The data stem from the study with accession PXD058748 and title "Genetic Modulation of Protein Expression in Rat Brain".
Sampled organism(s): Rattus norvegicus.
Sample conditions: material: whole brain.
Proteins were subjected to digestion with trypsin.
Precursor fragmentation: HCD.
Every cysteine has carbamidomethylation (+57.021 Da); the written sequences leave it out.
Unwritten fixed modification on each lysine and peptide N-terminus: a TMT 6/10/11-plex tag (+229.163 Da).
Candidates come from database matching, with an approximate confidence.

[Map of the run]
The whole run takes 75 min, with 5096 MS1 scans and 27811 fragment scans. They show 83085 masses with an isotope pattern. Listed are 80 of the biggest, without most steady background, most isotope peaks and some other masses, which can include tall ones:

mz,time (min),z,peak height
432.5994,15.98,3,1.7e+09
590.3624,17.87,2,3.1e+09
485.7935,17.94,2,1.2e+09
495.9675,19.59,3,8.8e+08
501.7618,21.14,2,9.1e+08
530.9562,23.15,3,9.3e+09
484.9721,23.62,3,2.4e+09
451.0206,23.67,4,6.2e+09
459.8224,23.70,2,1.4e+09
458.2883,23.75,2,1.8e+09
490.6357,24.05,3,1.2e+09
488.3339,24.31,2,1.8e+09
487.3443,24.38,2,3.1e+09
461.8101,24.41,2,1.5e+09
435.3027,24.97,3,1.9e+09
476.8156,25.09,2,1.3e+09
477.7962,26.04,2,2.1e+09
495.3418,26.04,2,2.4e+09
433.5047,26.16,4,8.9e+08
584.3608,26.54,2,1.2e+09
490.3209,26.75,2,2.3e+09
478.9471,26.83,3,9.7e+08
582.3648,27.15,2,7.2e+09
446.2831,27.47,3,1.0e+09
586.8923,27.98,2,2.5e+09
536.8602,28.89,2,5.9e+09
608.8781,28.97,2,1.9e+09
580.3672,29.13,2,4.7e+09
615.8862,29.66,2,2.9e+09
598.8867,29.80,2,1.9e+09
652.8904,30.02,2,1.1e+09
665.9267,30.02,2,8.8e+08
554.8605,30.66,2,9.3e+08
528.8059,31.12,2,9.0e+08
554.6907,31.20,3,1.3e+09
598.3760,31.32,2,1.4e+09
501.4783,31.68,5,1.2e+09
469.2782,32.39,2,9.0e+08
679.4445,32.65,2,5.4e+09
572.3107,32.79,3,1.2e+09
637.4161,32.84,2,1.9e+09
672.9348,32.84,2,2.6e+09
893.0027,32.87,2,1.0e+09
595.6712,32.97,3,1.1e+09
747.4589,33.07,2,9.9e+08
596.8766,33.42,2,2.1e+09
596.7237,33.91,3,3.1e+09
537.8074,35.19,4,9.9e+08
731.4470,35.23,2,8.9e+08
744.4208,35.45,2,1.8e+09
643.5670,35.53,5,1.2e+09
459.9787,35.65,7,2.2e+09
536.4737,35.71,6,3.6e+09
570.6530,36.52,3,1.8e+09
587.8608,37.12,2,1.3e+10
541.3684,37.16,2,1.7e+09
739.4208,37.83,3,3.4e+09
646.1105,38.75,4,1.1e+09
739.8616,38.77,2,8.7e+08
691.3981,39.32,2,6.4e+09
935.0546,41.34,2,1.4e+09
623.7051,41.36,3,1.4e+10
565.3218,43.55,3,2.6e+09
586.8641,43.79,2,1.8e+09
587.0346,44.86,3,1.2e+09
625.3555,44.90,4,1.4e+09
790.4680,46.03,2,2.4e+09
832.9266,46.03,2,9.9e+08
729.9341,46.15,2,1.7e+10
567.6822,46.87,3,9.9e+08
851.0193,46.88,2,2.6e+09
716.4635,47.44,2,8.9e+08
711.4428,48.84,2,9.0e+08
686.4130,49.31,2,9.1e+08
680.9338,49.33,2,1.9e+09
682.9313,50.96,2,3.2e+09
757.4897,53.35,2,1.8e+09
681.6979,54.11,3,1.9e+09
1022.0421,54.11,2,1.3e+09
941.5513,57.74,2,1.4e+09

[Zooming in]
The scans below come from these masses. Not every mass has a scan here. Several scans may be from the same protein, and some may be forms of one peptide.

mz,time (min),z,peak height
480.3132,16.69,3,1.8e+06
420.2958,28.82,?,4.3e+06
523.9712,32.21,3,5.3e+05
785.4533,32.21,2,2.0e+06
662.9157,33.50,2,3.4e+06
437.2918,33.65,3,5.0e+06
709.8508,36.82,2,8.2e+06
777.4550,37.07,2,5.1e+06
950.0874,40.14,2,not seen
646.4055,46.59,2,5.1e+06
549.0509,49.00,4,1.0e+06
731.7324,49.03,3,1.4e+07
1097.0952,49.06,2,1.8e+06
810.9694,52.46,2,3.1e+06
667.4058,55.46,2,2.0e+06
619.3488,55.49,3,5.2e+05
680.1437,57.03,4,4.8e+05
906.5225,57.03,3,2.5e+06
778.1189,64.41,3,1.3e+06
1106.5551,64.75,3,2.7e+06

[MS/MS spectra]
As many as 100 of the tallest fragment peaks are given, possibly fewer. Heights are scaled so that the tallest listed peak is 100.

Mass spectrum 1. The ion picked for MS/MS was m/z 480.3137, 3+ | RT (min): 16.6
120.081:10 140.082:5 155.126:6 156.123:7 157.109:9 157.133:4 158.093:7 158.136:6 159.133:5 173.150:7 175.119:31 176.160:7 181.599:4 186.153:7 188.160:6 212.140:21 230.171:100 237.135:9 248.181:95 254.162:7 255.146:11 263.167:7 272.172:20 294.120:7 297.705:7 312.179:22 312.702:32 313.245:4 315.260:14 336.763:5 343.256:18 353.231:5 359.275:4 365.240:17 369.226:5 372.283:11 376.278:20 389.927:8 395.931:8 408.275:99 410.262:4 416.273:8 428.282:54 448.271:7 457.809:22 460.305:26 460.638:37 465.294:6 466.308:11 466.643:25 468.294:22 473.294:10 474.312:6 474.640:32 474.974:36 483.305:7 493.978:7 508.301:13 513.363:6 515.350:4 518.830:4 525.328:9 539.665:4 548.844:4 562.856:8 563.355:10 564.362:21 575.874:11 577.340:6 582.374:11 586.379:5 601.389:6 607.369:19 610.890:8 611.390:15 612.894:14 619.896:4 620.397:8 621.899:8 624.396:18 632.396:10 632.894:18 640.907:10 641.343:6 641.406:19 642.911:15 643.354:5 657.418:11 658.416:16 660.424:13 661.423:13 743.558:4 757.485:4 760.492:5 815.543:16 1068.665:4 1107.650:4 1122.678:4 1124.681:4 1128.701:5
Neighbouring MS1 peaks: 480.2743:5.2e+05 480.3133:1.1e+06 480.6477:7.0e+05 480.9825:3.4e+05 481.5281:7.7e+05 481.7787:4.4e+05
Match: IKDVPRPR (prob. 0.98)
From: NADPH:adrenodoxin oxidoreductase, mitochondrial (Fdxr, P56522)
What each peak is:
y1-H2O: 157.109
y1-NH3: 158.093
y1: 175.119
whole tag: 230.171
y2-H2O: 254.162
y2-NH3: 255.146
y4^2: 263.167
y2: 272.172
y5^2: 312.702
a1: 315.260
b1: 343.256
internal VPR: 353.231
b3^2: 408.275
y3-H2O: 410.262
b4^2: 457.809
precursor-H2O^3: 474.312
precursor-NH3^3: 474.640
precursor-NH3^3+i: 474.974
y4-NH3: 508.301
y4: 525.328
y7^2: 548.844
b6-NH3^2: 575.874
y5-NH3: 607.369
y5: 624.396
b3: 815.543

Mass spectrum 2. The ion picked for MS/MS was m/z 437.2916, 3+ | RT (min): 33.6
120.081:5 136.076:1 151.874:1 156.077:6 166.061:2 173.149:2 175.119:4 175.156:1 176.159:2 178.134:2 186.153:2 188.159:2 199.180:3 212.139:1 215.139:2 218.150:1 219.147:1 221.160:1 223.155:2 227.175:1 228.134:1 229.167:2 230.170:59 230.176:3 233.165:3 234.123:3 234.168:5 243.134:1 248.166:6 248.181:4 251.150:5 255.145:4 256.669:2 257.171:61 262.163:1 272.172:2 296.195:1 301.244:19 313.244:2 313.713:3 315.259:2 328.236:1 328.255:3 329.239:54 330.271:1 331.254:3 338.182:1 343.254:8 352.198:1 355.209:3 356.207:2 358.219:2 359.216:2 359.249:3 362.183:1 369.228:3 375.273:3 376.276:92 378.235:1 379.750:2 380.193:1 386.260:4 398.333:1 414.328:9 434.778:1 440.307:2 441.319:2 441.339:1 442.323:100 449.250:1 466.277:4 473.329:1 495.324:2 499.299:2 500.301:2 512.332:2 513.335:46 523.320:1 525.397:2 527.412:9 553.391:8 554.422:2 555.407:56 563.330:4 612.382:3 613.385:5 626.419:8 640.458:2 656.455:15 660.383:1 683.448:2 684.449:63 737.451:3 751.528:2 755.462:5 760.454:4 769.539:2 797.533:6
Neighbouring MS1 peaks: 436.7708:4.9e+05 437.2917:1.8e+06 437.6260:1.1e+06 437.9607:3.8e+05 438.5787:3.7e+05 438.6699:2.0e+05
Match: VLIELHK (prob. 0.99)
From: Cdc42-interacting protein 4 (Trip10, P97531)
What each peak is:
internal LI-CO: 199.180
internal IE-CO: 215.139
internal LH-CO: 223.155
internal LI: 227.175
whole tag: 230.170
internal IE: 243.134
internal LH: 251.150
y2^2: 257.171
a1: 301.244
y3^2: 313.713
b1: 329.239
y1-NH3: 359.249
internal ELH-H2O: 362.183
y4-H2O^2: 369.228
y1: 376.276
y4^2: 378.235
internal ELH: 380.193
a2: 414.328
y5^2: 434.778
b2: 442.323
y2-H2O: 495.324
y2: 513.335
a3: 527.412
b3: 555.407
y3: 626.419
a4: 656.455
b4: 684.449
y4-H2O: 737.451
y4: 755.462
a5: 769.539
b5: 797.533

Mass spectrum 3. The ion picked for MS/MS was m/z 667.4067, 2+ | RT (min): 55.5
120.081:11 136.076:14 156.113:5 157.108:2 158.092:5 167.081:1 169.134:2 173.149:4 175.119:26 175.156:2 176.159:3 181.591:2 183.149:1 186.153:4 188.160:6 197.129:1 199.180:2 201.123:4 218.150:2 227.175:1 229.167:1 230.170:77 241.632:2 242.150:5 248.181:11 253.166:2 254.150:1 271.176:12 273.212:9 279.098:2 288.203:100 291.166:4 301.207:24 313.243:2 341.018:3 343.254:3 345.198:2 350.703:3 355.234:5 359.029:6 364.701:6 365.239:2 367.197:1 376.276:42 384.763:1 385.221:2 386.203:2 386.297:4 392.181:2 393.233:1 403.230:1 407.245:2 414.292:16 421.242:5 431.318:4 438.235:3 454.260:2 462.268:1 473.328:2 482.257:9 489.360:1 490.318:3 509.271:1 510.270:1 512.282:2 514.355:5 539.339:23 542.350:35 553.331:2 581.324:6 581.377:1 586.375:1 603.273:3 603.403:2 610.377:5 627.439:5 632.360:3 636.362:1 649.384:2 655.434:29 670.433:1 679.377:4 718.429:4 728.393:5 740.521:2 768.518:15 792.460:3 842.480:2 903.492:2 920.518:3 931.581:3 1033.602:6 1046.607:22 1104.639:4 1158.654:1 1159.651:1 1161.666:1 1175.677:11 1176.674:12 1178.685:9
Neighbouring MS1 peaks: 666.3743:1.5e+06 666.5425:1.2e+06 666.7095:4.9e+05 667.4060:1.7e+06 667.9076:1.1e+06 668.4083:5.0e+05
Match: ALQLLYDLR (prob. 0.99)
From: Conserved oligomeric Golgi complex subunit 1 (Cog1, A0A8I6AFV4)
What each peak is:
imm. Y: 136.076
y1-H2O: 157.108
y1-NH3: 158.092
y1: 175.119
internal LL-CO: 199.180
internal LL: 227.175
whole tag: 230.170
internal LQ: 242.150
y2-NH3: 271.176
a1: 273.212
internal YD: 279.098
y2: 288.203
b1: 301.207
internal LQL: 355.234
y3-H2O: 385.221
y3-NH3: 386.203
a2: 386.297
internal LYD: 392.181
y3: 403.230
b2: 414.292
a3: 514.355
b3: 542.350
a4: 627.439
b4: 655.434
y5: 679.377
a5: 740.521
b5: 768.518
y6: 792.460
y7-NH3: 903.492
y7: 920.518
b6: 931.581
y8: 1033.602
b7: 1046.607

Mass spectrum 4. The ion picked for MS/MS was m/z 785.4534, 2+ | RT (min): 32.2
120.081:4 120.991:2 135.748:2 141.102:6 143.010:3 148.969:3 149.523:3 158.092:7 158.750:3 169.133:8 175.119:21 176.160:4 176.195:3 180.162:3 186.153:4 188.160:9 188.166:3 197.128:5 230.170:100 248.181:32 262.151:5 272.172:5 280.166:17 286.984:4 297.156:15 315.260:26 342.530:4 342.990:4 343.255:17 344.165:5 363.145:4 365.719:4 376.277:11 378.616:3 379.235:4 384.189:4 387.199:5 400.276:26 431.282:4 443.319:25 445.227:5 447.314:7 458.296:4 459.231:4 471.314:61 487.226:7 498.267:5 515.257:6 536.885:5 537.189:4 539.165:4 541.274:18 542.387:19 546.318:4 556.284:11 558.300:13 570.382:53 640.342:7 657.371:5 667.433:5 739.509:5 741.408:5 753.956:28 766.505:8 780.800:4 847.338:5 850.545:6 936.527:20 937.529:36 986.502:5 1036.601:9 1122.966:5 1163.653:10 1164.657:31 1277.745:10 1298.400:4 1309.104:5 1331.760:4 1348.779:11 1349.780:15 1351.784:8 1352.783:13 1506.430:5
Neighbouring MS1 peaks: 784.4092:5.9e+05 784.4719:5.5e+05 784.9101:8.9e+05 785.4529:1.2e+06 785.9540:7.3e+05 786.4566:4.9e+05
Match: IGAVPVM[+15.9949]VPAQSR (prob. 0.99)
From: Immunoglobulin superfamily member 11 (Igsf11, Q5U2P2)
What each peak is:
y1-NH3: 158.092
y1: 175.119
whole tag: 230.170
y2: 262.151
internal PAQ: 297.156
a1: 315.260
b1: 343.255
internal PVM[+15.9949]: 344.165
internal PAQS: 384.189
b2: 400.276
a3: 443.319
b3: 471.314
y5-NH3: 541.274
a4: 542.387
y5: 558.300
b4: 570.382
y6-NH3: 640.342
y6: 657.371
b5: 667.433
b6: 766.505
y9-CH4SO: 936.527
y12-CH4SO: 1163.653

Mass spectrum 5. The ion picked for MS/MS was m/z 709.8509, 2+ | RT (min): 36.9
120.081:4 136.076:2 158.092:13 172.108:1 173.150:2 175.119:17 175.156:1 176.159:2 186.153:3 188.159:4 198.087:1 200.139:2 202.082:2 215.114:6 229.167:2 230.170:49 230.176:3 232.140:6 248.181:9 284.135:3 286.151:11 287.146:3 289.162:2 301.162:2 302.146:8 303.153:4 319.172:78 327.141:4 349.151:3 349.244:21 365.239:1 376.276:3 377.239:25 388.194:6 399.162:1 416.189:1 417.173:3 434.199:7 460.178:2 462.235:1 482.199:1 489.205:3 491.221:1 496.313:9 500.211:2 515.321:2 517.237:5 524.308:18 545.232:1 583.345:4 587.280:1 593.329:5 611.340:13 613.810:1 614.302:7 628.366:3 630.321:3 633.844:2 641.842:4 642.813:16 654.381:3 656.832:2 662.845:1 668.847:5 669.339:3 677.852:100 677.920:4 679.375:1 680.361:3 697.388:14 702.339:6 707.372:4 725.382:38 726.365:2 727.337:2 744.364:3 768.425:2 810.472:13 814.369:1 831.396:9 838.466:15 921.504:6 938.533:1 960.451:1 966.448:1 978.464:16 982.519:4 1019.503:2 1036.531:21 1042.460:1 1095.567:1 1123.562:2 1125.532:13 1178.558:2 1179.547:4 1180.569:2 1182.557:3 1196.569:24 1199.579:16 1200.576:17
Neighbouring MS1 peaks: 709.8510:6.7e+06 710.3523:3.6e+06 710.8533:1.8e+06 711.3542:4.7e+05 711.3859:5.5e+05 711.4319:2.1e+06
Match: FFSNLM[+15.9949]DSGR (prob. 0.99)
From: Phosphoglucomutase-like protein 5 (Pgm5, D3ZVR9)
What each peak is:
imm. F: 120.081
y1-NH3: 158.092
y1: 175.119
y2-NH3: 215.114
whole tag: 230.170
y2: 232.140
y3-H2O: 301.162
y3-NH3: 302.146
y3: 319.172
internal FSN: 349.151
a1: 349.244
b1: 377.239
y4-H2O: 416.189
y4-NH3: 417.173
y4: 434.199
internal FSNL: 462.235
a2: 496.313
y5-CH4SO: 517.237
b2: 524.308
a3: 583.345
b3-H2O: 593.329
b3: 611.340
y6-CH4SO: 630.321
precursor-CH4SO^2: 677.852
a4: 697.388
b4-H2O: 707.372
b4: 725.382
y7-CH4SO: 744.364
a5: 810.472
y8-CH4SO: 831.396
b5: 838.466
b6-CH4SO: 921.504
y9-CH4SO: 978.464
b7-CH4SO: 1036.531
y9: 1042.460
b8-CH4SO: 1123.562

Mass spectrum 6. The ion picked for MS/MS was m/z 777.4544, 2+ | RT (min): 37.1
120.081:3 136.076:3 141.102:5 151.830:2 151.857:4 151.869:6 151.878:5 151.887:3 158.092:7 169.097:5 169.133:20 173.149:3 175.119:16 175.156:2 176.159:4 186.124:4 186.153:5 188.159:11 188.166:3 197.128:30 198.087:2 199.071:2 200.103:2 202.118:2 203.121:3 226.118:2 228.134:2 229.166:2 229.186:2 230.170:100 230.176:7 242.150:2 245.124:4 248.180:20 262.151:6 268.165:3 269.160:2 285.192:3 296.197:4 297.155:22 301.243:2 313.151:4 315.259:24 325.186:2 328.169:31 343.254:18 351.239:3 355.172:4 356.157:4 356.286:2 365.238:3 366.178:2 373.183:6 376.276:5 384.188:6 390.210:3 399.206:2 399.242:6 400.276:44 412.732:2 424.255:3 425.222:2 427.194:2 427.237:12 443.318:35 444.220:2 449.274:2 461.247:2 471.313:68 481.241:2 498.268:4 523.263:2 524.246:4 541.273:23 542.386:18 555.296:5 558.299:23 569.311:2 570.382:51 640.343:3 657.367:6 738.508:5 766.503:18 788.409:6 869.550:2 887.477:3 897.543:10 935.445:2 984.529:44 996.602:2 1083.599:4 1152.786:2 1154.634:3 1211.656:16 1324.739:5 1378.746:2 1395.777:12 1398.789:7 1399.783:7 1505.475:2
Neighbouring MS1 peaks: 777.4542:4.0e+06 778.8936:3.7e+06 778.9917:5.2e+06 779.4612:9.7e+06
Compared with scan 4, this peptide measures about 16.00 Da lighter. Shared peaks include that scan's b2, b3, b4, b6, y1, y2, y5 and y6.
Match: IGAVPVMVPAQSR (prob. 0.99)
From: Immunoglobulin superfamily member 11 (Igsf11, Q5U2P2)
What each peak is:
internal PA-CO: 141.102
y1-NH3: 158.092
internal PA: 169.097
internal VP-CO: 169.133
y1: 175.119
internal VP: 197.128
internal AQ: 200.103
internal GAV: 228.134
whole tag: 230.170
y2-NH3: 245.124
y2: 262.151
internal AVP: 268.165
internal VPV: 296.197
internal PAQ: 297.155
a1: 315.259
internal GAVP: 325.186
internal PVM: 328.169
b1: 343.254
y3-NH3: 373.183
internal PAQS: 384.188
y3: 390.210
internal MVPA: 399.206
b2: 400.276
internal VPVM: 427.237
a3: 443.318
y4-NH3: 444.220
y4: 461.247
b3: 471.313
y5-NH3: 541.273
a4: 542.386
y5: 558.299
y11-NH3^2: 569.311
b4: 570.382
y6-NH3: 640.343
y6: 657.367
a6: 738.508
b6: 766.503
y7: 788.409
a7: 869.550
y8: 887.477
b7: 897.543
y9: 984.529
b8: 996.602
y10: 1083.599
y11: 1154.634
y12: 1211.656

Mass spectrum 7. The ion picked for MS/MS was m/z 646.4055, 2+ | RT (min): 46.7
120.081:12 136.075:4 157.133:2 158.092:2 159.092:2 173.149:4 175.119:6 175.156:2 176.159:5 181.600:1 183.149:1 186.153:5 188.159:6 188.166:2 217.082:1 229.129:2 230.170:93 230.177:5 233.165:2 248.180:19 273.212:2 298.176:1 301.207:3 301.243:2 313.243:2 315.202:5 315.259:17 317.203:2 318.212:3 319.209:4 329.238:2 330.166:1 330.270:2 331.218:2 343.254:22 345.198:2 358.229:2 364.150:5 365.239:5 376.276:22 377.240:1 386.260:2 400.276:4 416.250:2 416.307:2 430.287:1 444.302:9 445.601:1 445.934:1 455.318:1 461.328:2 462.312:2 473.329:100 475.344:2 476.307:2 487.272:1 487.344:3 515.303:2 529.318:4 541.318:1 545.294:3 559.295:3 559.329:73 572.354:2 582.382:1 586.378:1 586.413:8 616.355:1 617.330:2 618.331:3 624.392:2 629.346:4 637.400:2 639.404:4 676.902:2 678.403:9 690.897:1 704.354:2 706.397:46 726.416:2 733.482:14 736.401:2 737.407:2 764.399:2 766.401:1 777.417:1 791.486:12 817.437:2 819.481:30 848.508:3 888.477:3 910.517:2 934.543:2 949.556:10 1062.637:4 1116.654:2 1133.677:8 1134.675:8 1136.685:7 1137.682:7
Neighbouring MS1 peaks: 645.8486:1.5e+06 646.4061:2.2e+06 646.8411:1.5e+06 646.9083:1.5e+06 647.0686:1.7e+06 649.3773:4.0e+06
Match: LTDFLPK (prob. 0.99)
From: Ubiquitin carboxyl-terminal hydrolase 25 (Usp25, A0A8I5ZPF8)
What each peak is:
imm. F: 120.081
internal TD: 217.082
whole tag: 230.170
a1: 315.259
b1: 343.254
internal TDF: 364.150
y1: 376.276
a2: 416.307
b2: 444.302
y2-H2O: 455.318
y2: 473.329
b3-H2O: 541.318
b3: 559.329
y3: 586.413
precursor-H2O^2: 637.400
a4: 678.403
b4: 706.397
y4: 733.482
a5: 791.486
b5: 819.481
y5: 848.508
y6: 949.556

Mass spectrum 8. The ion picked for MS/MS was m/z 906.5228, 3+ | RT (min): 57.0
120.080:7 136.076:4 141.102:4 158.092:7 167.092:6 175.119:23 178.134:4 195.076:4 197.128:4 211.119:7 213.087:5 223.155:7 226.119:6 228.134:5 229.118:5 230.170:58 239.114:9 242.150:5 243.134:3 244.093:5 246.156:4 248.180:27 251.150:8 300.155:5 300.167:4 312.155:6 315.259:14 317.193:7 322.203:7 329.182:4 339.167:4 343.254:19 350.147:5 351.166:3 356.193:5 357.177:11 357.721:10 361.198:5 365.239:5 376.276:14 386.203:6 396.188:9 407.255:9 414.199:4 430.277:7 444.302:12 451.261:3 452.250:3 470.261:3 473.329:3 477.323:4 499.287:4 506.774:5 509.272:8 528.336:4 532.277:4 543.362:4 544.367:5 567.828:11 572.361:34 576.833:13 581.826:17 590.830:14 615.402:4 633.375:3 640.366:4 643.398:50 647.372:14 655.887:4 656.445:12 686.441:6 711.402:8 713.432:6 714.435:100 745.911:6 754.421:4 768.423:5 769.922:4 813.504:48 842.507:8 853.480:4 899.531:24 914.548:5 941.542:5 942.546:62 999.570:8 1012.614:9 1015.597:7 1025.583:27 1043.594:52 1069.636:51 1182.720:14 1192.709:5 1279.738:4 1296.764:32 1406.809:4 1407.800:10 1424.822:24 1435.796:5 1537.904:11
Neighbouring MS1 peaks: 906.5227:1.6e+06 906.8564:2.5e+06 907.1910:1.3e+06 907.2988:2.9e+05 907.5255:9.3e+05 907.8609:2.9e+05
Match: LTQAAVETHLQNLGLGGELILAAR (prob. 0.99)
From: Atypical kinase COQ8A, mitochondrial (Coq8a, Q5BJQ0)
What each peak is:
y1-NH3: 158.092
y1: 175.119
internal TH-CO: 211.119
internal HL-CO: 223.155
internal NL: 228.134
internal VE: 229.118
whole tag: 230.170
internal TH: 239.114
internal LQ: 242.150
internal EL: 243.134
internal GGE: 244.093
y2: 246.156
internal HL: 251.150
internal AVE: 300.155
y3-NH3: 300.167
a1: 315.259
y3: 317.193
b1: 343.254
internal LQN: 356.193
internal LGGE: 357.177
y4: 430.277
b2: 444.302
y5: 543.362
a3: 544.367
b3: 572.361
b9-H2O^2: 581.826
b9^2: 590.830
a4: 615.402
y13-NH3^2: 640.366
b4: 643.398
b10^2: 647.372
y6: 656.445
a5: 686.441
b11^2: 711.402
b5: 714.435
b12^2: 768.423
b6: 813.504
y8: 842.507
b14^2: 853.480
y9: 899.531
a7: 914.548
b7: 942.546
y10: 1012.614
a8: 1015.597
b8-H2O: 1025.583
b8: 1043.594
y11: 1069.636
y12: 1182.720
y13-NH3: 1279.738
y13: 1296.764
y14-H2O: 1406.809
y14-NH3: 1407.800
y14: 1424.822
y15: 1537.904

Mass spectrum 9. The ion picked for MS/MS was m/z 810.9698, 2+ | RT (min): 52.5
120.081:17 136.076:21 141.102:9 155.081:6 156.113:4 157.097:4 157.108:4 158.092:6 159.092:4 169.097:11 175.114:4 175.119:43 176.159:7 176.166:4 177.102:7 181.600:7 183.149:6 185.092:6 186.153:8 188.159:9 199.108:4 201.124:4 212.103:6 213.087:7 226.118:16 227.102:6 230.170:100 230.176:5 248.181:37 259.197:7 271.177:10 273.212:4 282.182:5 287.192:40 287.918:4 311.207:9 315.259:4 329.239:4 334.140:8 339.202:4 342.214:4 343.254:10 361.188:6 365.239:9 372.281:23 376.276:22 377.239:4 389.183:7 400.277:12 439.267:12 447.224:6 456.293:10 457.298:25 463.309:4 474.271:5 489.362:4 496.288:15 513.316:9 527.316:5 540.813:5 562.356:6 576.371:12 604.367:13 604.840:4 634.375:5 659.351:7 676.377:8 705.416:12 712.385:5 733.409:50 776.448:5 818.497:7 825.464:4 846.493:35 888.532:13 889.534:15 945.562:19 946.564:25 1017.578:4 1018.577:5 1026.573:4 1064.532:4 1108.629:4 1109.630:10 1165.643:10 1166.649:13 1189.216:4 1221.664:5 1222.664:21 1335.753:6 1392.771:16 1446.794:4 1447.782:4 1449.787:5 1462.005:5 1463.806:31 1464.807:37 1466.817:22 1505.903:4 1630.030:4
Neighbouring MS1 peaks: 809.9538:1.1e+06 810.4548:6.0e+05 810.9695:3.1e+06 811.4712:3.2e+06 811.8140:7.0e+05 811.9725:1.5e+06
Match: GLGFELVYGPAIR (prob. 0.99)
From: Ribonuclease P/MRP subunit p30 (Rpp30, A0A8I6AG83)
What each peak is:
imm. F: 120.081
imm. Y: 136.076
y1-H2O: 157.108
y1-NH3: 158.092
y1: 175.119
internal GPA: 226.118
whole tag: 230.170
a1: 259.197
y2-NH3: 271.177
internal PAI: 282.182
b1: 287.192
internal GFE: 334.140
internal GPAI: 339.202
y3-NH3: 342.214
a2: 372.281
internal YGPA: 389.183
b2: 400.277
y4-NH3: 439.267
internal LGFE: 447.224
y4: 456.293
b3: 457.298
y5-NH3: 496.288
y5: 513.316
a4: 576.371
b4: 604.367
y6-NH3: 659.351
y6: 676.377
a5: 705.416
b5: 733.409
a6: 818.497
b6: 846.493
y8: 888.532
b7: 945.562
y9: 1017.578
b8: 1108.629
b9: 1165.643
b9+i: 1166.649
y11: 1221.664

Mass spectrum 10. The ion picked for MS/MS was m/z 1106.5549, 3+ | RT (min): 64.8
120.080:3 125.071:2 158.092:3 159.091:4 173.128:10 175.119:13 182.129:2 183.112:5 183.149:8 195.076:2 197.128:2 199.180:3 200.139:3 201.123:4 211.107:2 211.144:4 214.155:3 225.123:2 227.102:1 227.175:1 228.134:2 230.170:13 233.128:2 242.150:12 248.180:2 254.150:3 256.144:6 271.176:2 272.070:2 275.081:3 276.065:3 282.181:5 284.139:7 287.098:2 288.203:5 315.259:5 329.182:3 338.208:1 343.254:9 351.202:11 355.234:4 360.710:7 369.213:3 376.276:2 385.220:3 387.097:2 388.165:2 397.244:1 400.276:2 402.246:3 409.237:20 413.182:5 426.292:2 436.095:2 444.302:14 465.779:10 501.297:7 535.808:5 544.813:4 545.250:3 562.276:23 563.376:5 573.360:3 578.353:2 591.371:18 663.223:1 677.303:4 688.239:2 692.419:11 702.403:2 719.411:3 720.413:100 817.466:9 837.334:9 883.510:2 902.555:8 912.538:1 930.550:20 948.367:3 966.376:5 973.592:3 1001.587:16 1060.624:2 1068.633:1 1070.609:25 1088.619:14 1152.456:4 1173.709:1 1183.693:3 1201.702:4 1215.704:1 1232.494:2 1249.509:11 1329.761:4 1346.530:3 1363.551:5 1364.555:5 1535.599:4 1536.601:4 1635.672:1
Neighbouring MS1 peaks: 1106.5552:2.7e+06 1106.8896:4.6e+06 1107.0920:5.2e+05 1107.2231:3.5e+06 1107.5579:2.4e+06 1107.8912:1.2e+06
Match: LTFEPLASLQLLQVGDNPWECDCNLR (prob. 0.99)
From: RCG29987 (Lrtm2, A6IL81)
What each peak is:
imm. F: 120.080
y1-NH3: 158.092
imm. W: 159.091
internal SL-CO: 173.128
y1: 175.119
internal SL-H2O: 183.112
internal PL-CO: 183.149
internal LL-CO: 199.180
internal QV-CO: 200.139
internal SL: 201.123
internal PL: 211.144
internal LQ-CO: 214.155
internal EP: 227.102
internal LL: 227.175
internal QV: 228.134
whole tag: 230.170
internal LQ: 242.150
internal PW-CO: 256.144
y2-NH3: 271.176
internal CN: 275.081
internal CD: 276.065
internal PLA: 282.181
internal PW: 284.139
internal GDN: 287.098
y2: 288.203
a1: 315.259
internal SLQ: 329.182
b1: 343.254
internal LQL: 355.234
internal PLAS: 369.213
y3-NH3: 385.220
internal CNL: 388.165
y3: 402.246
internal PWE: 413.182
b2-H2O: 426.292
internal CDC: 436.095
b2: 444.302
y4-NH3: 545.250
y4: 562.276
a3: 563.376
b3-H2O: 573.360
b3: 591.371
y5: 677.303
internal PWECD: 688.239
a4: 692.419
b4-H2O: 702.403
b4: 720.413
b5: 817.466
y6: 837.334
a6: 902.555
b6-H2O: 912.538
b6: 930.550
y7-H2O: 948.367
y7: 966.376
a7: 973.592
b7: 1001.587
a8: 1060.624
b8-H2O: 1070.609
b8: 1088.619
y8: 1152.456
a9: 1173.709
b9-H2O: 1183.693
b9: 1201.702
y9: 1249.509
b10: 1329.761
y10-NH3: 1346.530
y10: 1363.551
y10+i: 1364.555
y12: 1535.599
y12+i: 1536.601

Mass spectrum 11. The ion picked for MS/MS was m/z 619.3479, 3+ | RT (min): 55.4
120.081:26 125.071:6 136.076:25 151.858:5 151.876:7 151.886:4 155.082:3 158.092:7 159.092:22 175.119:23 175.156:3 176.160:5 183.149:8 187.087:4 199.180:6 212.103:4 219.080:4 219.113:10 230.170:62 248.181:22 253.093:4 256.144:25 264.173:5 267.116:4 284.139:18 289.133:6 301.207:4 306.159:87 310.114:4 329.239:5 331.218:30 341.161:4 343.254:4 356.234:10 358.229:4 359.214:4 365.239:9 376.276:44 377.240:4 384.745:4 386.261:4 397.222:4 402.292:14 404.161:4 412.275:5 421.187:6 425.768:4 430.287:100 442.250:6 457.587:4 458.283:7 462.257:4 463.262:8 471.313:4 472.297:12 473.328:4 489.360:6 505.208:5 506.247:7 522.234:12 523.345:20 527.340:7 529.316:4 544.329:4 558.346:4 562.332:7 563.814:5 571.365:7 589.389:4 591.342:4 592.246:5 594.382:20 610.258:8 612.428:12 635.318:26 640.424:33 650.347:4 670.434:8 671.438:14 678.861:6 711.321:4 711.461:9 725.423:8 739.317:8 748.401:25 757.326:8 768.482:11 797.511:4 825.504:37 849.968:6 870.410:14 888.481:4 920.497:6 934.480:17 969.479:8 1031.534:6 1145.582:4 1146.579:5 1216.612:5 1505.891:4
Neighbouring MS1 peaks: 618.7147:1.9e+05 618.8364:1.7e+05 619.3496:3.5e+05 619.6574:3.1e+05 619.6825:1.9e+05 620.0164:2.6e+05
Match: TVPIAGGPWLITDMR (prob. 0.99)
From: Suppressor of fused homolog (Sufu, Q4V8C6)
What each peak is:
internal GP: 155.082
y1-NH3: 158.092
imm. W: 159.092
y1: 175.119
internal GGP: 212.103
whole tag: 230.170
internal PW-CO: 256.144
internal PW: 284.139
y2-NH3: 289.133
y2: 306.159
b1: 331.218
internal GPW: 341.161
internal PWL: 397.222
a2: 402.292
y3-NH3: 404.161
b2-H2O: 412.275
y3: 421.187
b2: 430.287
y4-NH3: 505.208
y4: 522.234
b3: 527.340
a4: 612.428
y5: 635.318
b4: 640.424
b5: 711.461
y6: 748.401
b6: 768.482
a7: 797.511
b7: 825.504
y7: 934.480
y8: 1031.534
y10: 1145.582
y10+i: 1146.579
y11: 1216.612

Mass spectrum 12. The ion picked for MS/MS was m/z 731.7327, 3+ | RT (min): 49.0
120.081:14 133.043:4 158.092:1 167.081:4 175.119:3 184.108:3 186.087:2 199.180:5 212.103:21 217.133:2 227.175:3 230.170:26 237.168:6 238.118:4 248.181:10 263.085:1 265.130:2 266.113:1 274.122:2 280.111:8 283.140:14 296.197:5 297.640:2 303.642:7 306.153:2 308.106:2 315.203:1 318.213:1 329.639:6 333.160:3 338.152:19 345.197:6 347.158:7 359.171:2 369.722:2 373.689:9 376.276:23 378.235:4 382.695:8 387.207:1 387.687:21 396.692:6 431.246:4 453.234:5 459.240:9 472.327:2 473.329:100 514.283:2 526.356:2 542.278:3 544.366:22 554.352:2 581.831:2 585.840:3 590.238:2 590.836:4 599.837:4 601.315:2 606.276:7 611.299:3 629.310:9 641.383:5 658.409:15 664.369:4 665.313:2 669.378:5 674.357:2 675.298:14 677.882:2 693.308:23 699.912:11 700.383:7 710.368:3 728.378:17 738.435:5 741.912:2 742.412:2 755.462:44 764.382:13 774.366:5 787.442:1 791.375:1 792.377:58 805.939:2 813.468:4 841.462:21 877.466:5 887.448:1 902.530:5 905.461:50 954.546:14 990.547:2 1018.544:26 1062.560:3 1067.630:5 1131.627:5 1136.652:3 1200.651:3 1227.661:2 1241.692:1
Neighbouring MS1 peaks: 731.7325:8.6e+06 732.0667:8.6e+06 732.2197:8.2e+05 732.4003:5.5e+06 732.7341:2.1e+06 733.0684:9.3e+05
Match: DNM[+15.9949]SVILICFPNAPK (prob. 0.99)
From: Protein phosphatase 1A (Ppm1a, P20650)
What each peak is:
imm. F: 120.081
imm. C(cam): 133.043
internal NA-CO: 158.092
internal PN-CO: 184.108
internal NA: 186.087
internal IL-CO: 199.180
internal PN: 212.103
internal IL: 227.175
whole tag: 230.170
y2^2: 237.168
internal IC: 274.122
internal CF-CO: 280.111
internal PNA: 283.140
internal CF: 308.106
b1: 345.197
internal FPN: 359.171
y5-NH3^2: 369.722
y1: 376.276
y5^2: 378.235
internal LIC: 387.207
a2: 431.246
b2: 459.240
y2: 473.329
y3-H2O: 526.356
b3-CH4SO: 542.278
y3: 544.366
b3: 606.276
b4-CH4SO: 629.310
y4-NH3: 641.383
y4: 658.409
a4: 665.313
b4-H2O: 675.298
b4: 693.308
b5-CH4SO: 728.378
y5-NH3: 738.435
y5: 755.462
a5: 764.382
b5-H2O: 774.366
b5: 792.377
b6-CH4SO: 841.462
a6: 877.466
b6-H2O: 887.448
y6: 902.530
b6: 905.461
b7-CH4SO: 954.546
a7: 990.547
b7: 1018.544
y7: 1062.560
b8-CH4SO: 1067.630
b8: 1131.627
b9-CH4SO: 1227.661

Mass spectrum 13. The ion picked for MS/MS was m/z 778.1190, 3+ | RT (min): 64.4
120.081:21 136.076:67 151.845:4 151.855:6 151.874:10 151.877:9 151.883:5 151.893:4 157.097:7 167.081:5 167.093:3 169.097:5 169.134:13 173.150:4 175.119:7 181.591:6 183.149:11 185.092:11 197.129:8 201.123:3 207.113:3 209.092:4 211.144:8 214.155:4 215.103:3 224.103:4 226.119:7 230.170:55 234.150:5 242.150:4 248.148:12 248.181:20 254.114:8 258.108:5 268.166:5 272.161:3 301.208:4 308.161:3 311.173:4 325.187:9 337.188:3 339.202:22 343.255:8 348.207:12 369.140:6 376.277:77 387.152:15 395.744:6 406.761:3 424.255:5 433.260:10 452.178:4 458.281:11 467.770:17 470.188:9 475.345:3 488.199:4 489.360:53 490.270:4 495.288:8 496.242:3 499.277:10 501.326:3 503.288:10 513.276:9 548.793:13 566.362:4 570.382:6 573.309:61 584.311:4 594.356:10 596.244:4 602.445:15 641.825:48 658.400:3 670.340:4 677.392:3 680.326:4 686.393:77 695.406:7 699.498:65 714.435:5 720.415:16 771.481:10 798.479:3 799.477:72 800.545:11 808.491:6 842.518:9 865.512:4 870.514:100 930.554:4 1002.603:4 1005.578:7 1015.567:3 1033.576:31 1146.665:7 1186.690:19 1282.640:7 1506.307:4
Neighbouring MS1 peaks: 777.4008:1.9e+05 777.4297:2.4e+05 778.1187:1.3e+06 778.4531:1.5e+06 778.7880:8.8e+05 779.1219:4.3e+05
Match: LDDLLAYLPSSDTPLLK (prob. 0.99)
From: Conserved oligomeric Golgi complex subunit 1 (Cog1, A0A8I6AFV4)
What each peak is:
imm. Y: 136.076
internal PS-CO: 157.097
internal PS-H2O: 167.081
internal LP-CO: 183.149
internal PS: 185.092
internal LP: 211.144
whole tag: 230.170
b1: 343.255
y1: 376.277
internal PSSD: 387.152
b2: 458.281
internal PSSDT: 488.199
y2: 489.360
b3: 573.309
y3: 602.445
a4: 658.400
b4: 686.393
y4: 699.498
a5: 771.481
b5: 799.477
y5: 800.545
a6: 842.518
b6: 870.514
y7: 1002.603
a7: 1005.578
b7-H2O: 1015.567
b7: 1033.576
b8: 1146.665
y9: 1186.690

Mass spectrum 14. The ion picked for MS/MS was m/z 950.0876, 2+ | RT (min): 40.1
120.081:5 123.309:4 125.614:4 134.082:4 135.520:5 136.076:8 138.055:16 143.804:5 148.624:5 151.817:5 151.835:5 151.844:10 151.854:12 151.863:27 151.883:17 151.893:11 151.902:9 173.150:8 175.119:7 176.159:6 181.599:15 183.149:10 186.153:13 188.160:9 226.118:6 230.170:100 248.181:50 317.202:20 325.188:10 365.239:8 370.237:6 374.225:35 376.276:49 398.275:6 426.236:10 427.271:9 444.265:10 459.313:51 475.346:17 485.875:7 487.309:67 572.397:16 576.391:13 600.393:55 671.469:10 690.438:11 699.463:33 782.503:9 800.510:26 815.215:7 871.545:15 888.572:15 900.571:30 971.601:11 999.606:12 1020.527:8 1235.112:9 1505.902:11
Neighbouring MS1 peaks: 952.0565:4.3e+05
Match: SGLIVTAQPLNTVK (prob. 0.99)
From: Protocadherin Fat 3 (Fat3, Q8R508)
What each peak is:
internal QP: 226.118
whole tag: 230.170
b1: 317.202
internal PLN: 325.188
b2: 374.225
y1: 376.276
internal PLNT: 426.236
a3: 459.313
y2: 475.346
b3: 487.309
a4: 572.397
y3: 576.391
b4: 600.393
a5: 671.469
y4: 690.438
b5: 699.463
b6-H2O: 782.503
b6: 800.510
b7: 871.545
y6: 900.571
b8: 999.606
b13-H2O: 1505.902

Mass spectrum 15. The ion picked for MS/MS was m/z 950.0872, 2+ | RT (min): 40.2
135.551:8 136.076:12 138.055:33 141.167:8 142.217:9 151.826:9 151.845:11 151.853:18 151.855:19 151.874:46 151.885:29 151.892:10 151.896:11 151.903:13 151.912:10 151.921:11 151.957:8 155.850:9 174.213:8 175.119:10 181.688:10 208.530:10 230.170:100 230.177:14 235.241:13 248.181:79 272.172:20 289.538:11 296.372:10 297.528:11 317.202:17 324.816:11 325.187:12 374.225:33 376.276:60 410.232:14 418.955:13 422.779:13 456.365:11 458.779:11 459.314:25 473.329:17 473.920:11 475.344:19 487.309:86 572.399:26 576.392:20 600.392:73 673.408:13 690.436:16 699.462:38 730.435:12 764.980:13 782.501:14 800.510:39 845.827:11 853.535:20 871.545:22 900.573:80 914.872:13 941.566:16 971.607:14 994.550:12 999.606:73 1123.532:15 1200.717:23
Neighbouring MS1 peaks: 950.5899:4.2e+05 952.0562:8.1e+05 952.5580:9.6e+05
The same precursor as scan 14 and at about the same time. Shared peaks include that scan's b6, b7, b8, y1, y2, y3, y4 and y6.
Match: SGLIVTAQPLNTVK (prob. 0.99)
From: Protocadherin Fat 3 (Fat3, Q8R508)
What each peak is:
whole tag: 230.170
b1: 317.202
internal PLN: 325.187
b2: 374.225
y1: 376.276
a3: 459.314
y2: 475.344
b3: 487.309
a4: 572.399
y3: 576.392
b4: 600.392
y4-NH3: 673.408
y4: 690.436
b5: 699.462
b6-H2O: 782.501
b6: 800.510
b7-H2O: 853.535
b7: 871.545
y6: 900.573
a8: 971.607
b8: 999.606
y9: 1200.717

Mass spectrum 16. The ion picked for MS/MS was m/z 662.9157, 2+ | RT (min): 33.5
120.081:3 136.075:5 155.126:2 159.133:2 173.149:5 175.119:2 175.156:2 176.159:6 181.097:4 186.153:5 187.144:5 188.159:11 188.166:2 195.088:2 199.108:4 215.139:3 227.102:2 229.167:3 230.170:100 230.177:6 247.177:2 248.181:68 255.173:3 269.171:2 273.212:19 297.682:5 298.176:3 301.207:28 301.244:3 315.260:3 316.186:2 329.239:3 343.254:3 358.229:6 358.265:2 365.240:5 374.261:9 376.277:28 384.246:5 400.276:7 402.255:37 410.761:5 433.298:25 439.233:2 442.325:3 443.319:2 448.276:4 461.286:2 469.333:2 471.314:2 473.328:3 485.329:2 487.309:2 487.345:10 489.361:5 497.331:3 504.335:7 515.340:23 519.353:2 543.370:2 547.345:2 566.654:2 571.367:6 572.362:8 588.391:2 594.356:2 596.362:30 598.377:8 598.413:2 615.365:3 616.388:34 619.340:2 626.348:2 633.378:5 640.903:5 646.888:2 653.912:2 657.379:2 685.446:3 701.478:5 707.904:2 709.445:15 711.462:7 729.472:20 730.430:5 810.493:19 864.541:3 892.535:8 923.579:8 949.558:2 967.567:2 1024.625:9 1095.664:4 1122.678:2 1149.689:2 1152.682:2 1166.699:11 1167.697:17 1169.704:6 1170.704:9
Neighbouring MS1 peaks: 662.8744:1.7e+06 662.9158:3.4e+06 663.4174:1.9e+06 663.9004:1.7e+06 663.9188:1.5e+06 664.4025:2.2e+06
Match: ATITLYGK (prob. 0.99)
From: hyaluronoglucosaminidase (Cemip2, A0A0G2JZA7)
What each peak is:
imm. Y: 136.075
internal TI-CO: 187.144
internal TI: 215.139
whole tag: 230.170
a1: 273.212
internal TIT-H2O: 298.176
b1: 301.207
internal TIT: 316.186
y1-H2O: 358.265
a2: 374.261
y1: 376.277
b2-H2O: 384.246
b2: 402.255
y2: 433.298
a3: 487.345
b3-H2O: 497.331
b3: 515.340
a4: 588.391
y3: 596.362
b4-H2O: 598.377
b4: 616.388
precursor-H2O^2: 653.912
a5: 701.478
y4: 709.445
b5-H2O: 711.462
b5: 729.472
y5: 810.493
a6: 864.541
b6: 892.535
y6: 923.579
b7: 949.558
y7: 1024.625

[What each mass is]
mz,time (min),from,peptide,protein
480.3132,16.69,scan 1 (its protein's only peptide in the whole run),IKDVPRPR,Fdxr (rests on one peptide)
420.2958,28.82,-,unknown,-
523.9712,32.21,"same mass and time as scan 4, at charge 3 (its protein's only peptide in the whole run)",IGAVPVM[+15.9949]VPAQSR,Igsf11 (rests on one peptide)
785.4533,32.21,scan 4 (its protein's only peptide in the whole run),IGAVPVM[+15.9949]VPAQSR,Igsf11 (rests on one peptide)
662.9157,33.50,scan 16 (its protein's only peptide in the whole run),ATITLYGK,Cemip2 (rests on one peptide)
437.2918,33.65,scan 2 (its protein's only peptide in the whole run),VLIELHK,Trip10 (rests on one peptide)
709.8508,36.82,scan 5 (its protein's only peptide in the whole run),FFSNLM[+15.9949]DSGR,Pgm5 (rests on one peptide)
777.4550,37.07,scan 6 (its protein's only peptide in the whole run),IGAVPVMVPAQSR,Igsf11 (rests on one peptide)
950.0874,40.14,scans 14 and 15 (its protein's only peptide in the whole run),SGLIVTAQPLNTVK,Fat3 (rests on one peptide)
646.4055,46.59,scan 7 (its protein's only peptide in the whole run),LTDFLPK,Usp25 (rests on one peptide)
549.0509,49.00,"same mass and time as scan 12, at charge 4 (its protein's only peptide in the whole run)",DNM[+15.9949]SVILICFPNAPK,Ppm1a (rests on one peptide)
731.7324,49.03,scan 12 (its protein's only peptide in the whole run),DNM[+15.9949]SVILICFPNAPK,Ppm1a (rests on one peptide)
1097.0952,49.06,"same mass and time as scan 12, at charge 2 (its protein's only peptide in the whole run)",DNM[+15.9949]SVILICFPNAPK,Ppm1a (rests on one peptide)
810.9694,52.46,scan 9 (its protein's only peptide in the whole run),GLGFELVYGPAIR,Rpp30 (rests on one peptide)
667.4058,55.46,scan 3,ALQLLYDLR,Cog1
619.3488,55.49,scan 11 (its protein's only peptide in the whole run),TVPIAGGPWLITDMR,Sufu (rests on one peptide)
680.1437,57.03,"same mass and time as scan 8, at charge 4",LTQAAVETHLQNLGLGGELILAAR,Coq8a
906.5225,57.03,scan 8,LTQAAVETHLQNLGLGGELILAAR,Coq8a
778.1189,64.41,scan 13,LDDLLAYLPSSDTPLLK,Cog1
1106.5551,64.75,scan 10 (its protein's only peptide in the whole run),LTFEPLASLQLLQVGDNPWECDCNLR,Lrtm2 (rests on one peptide)

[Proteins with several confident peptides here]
- Scans 3 and 13: 2 peptides of Conserved oligomeric Golgi complex subunit 1 (Cog1, A0A8I6AFV4). These scans cover residues 548-564 and 826-834 of its 1002 residues.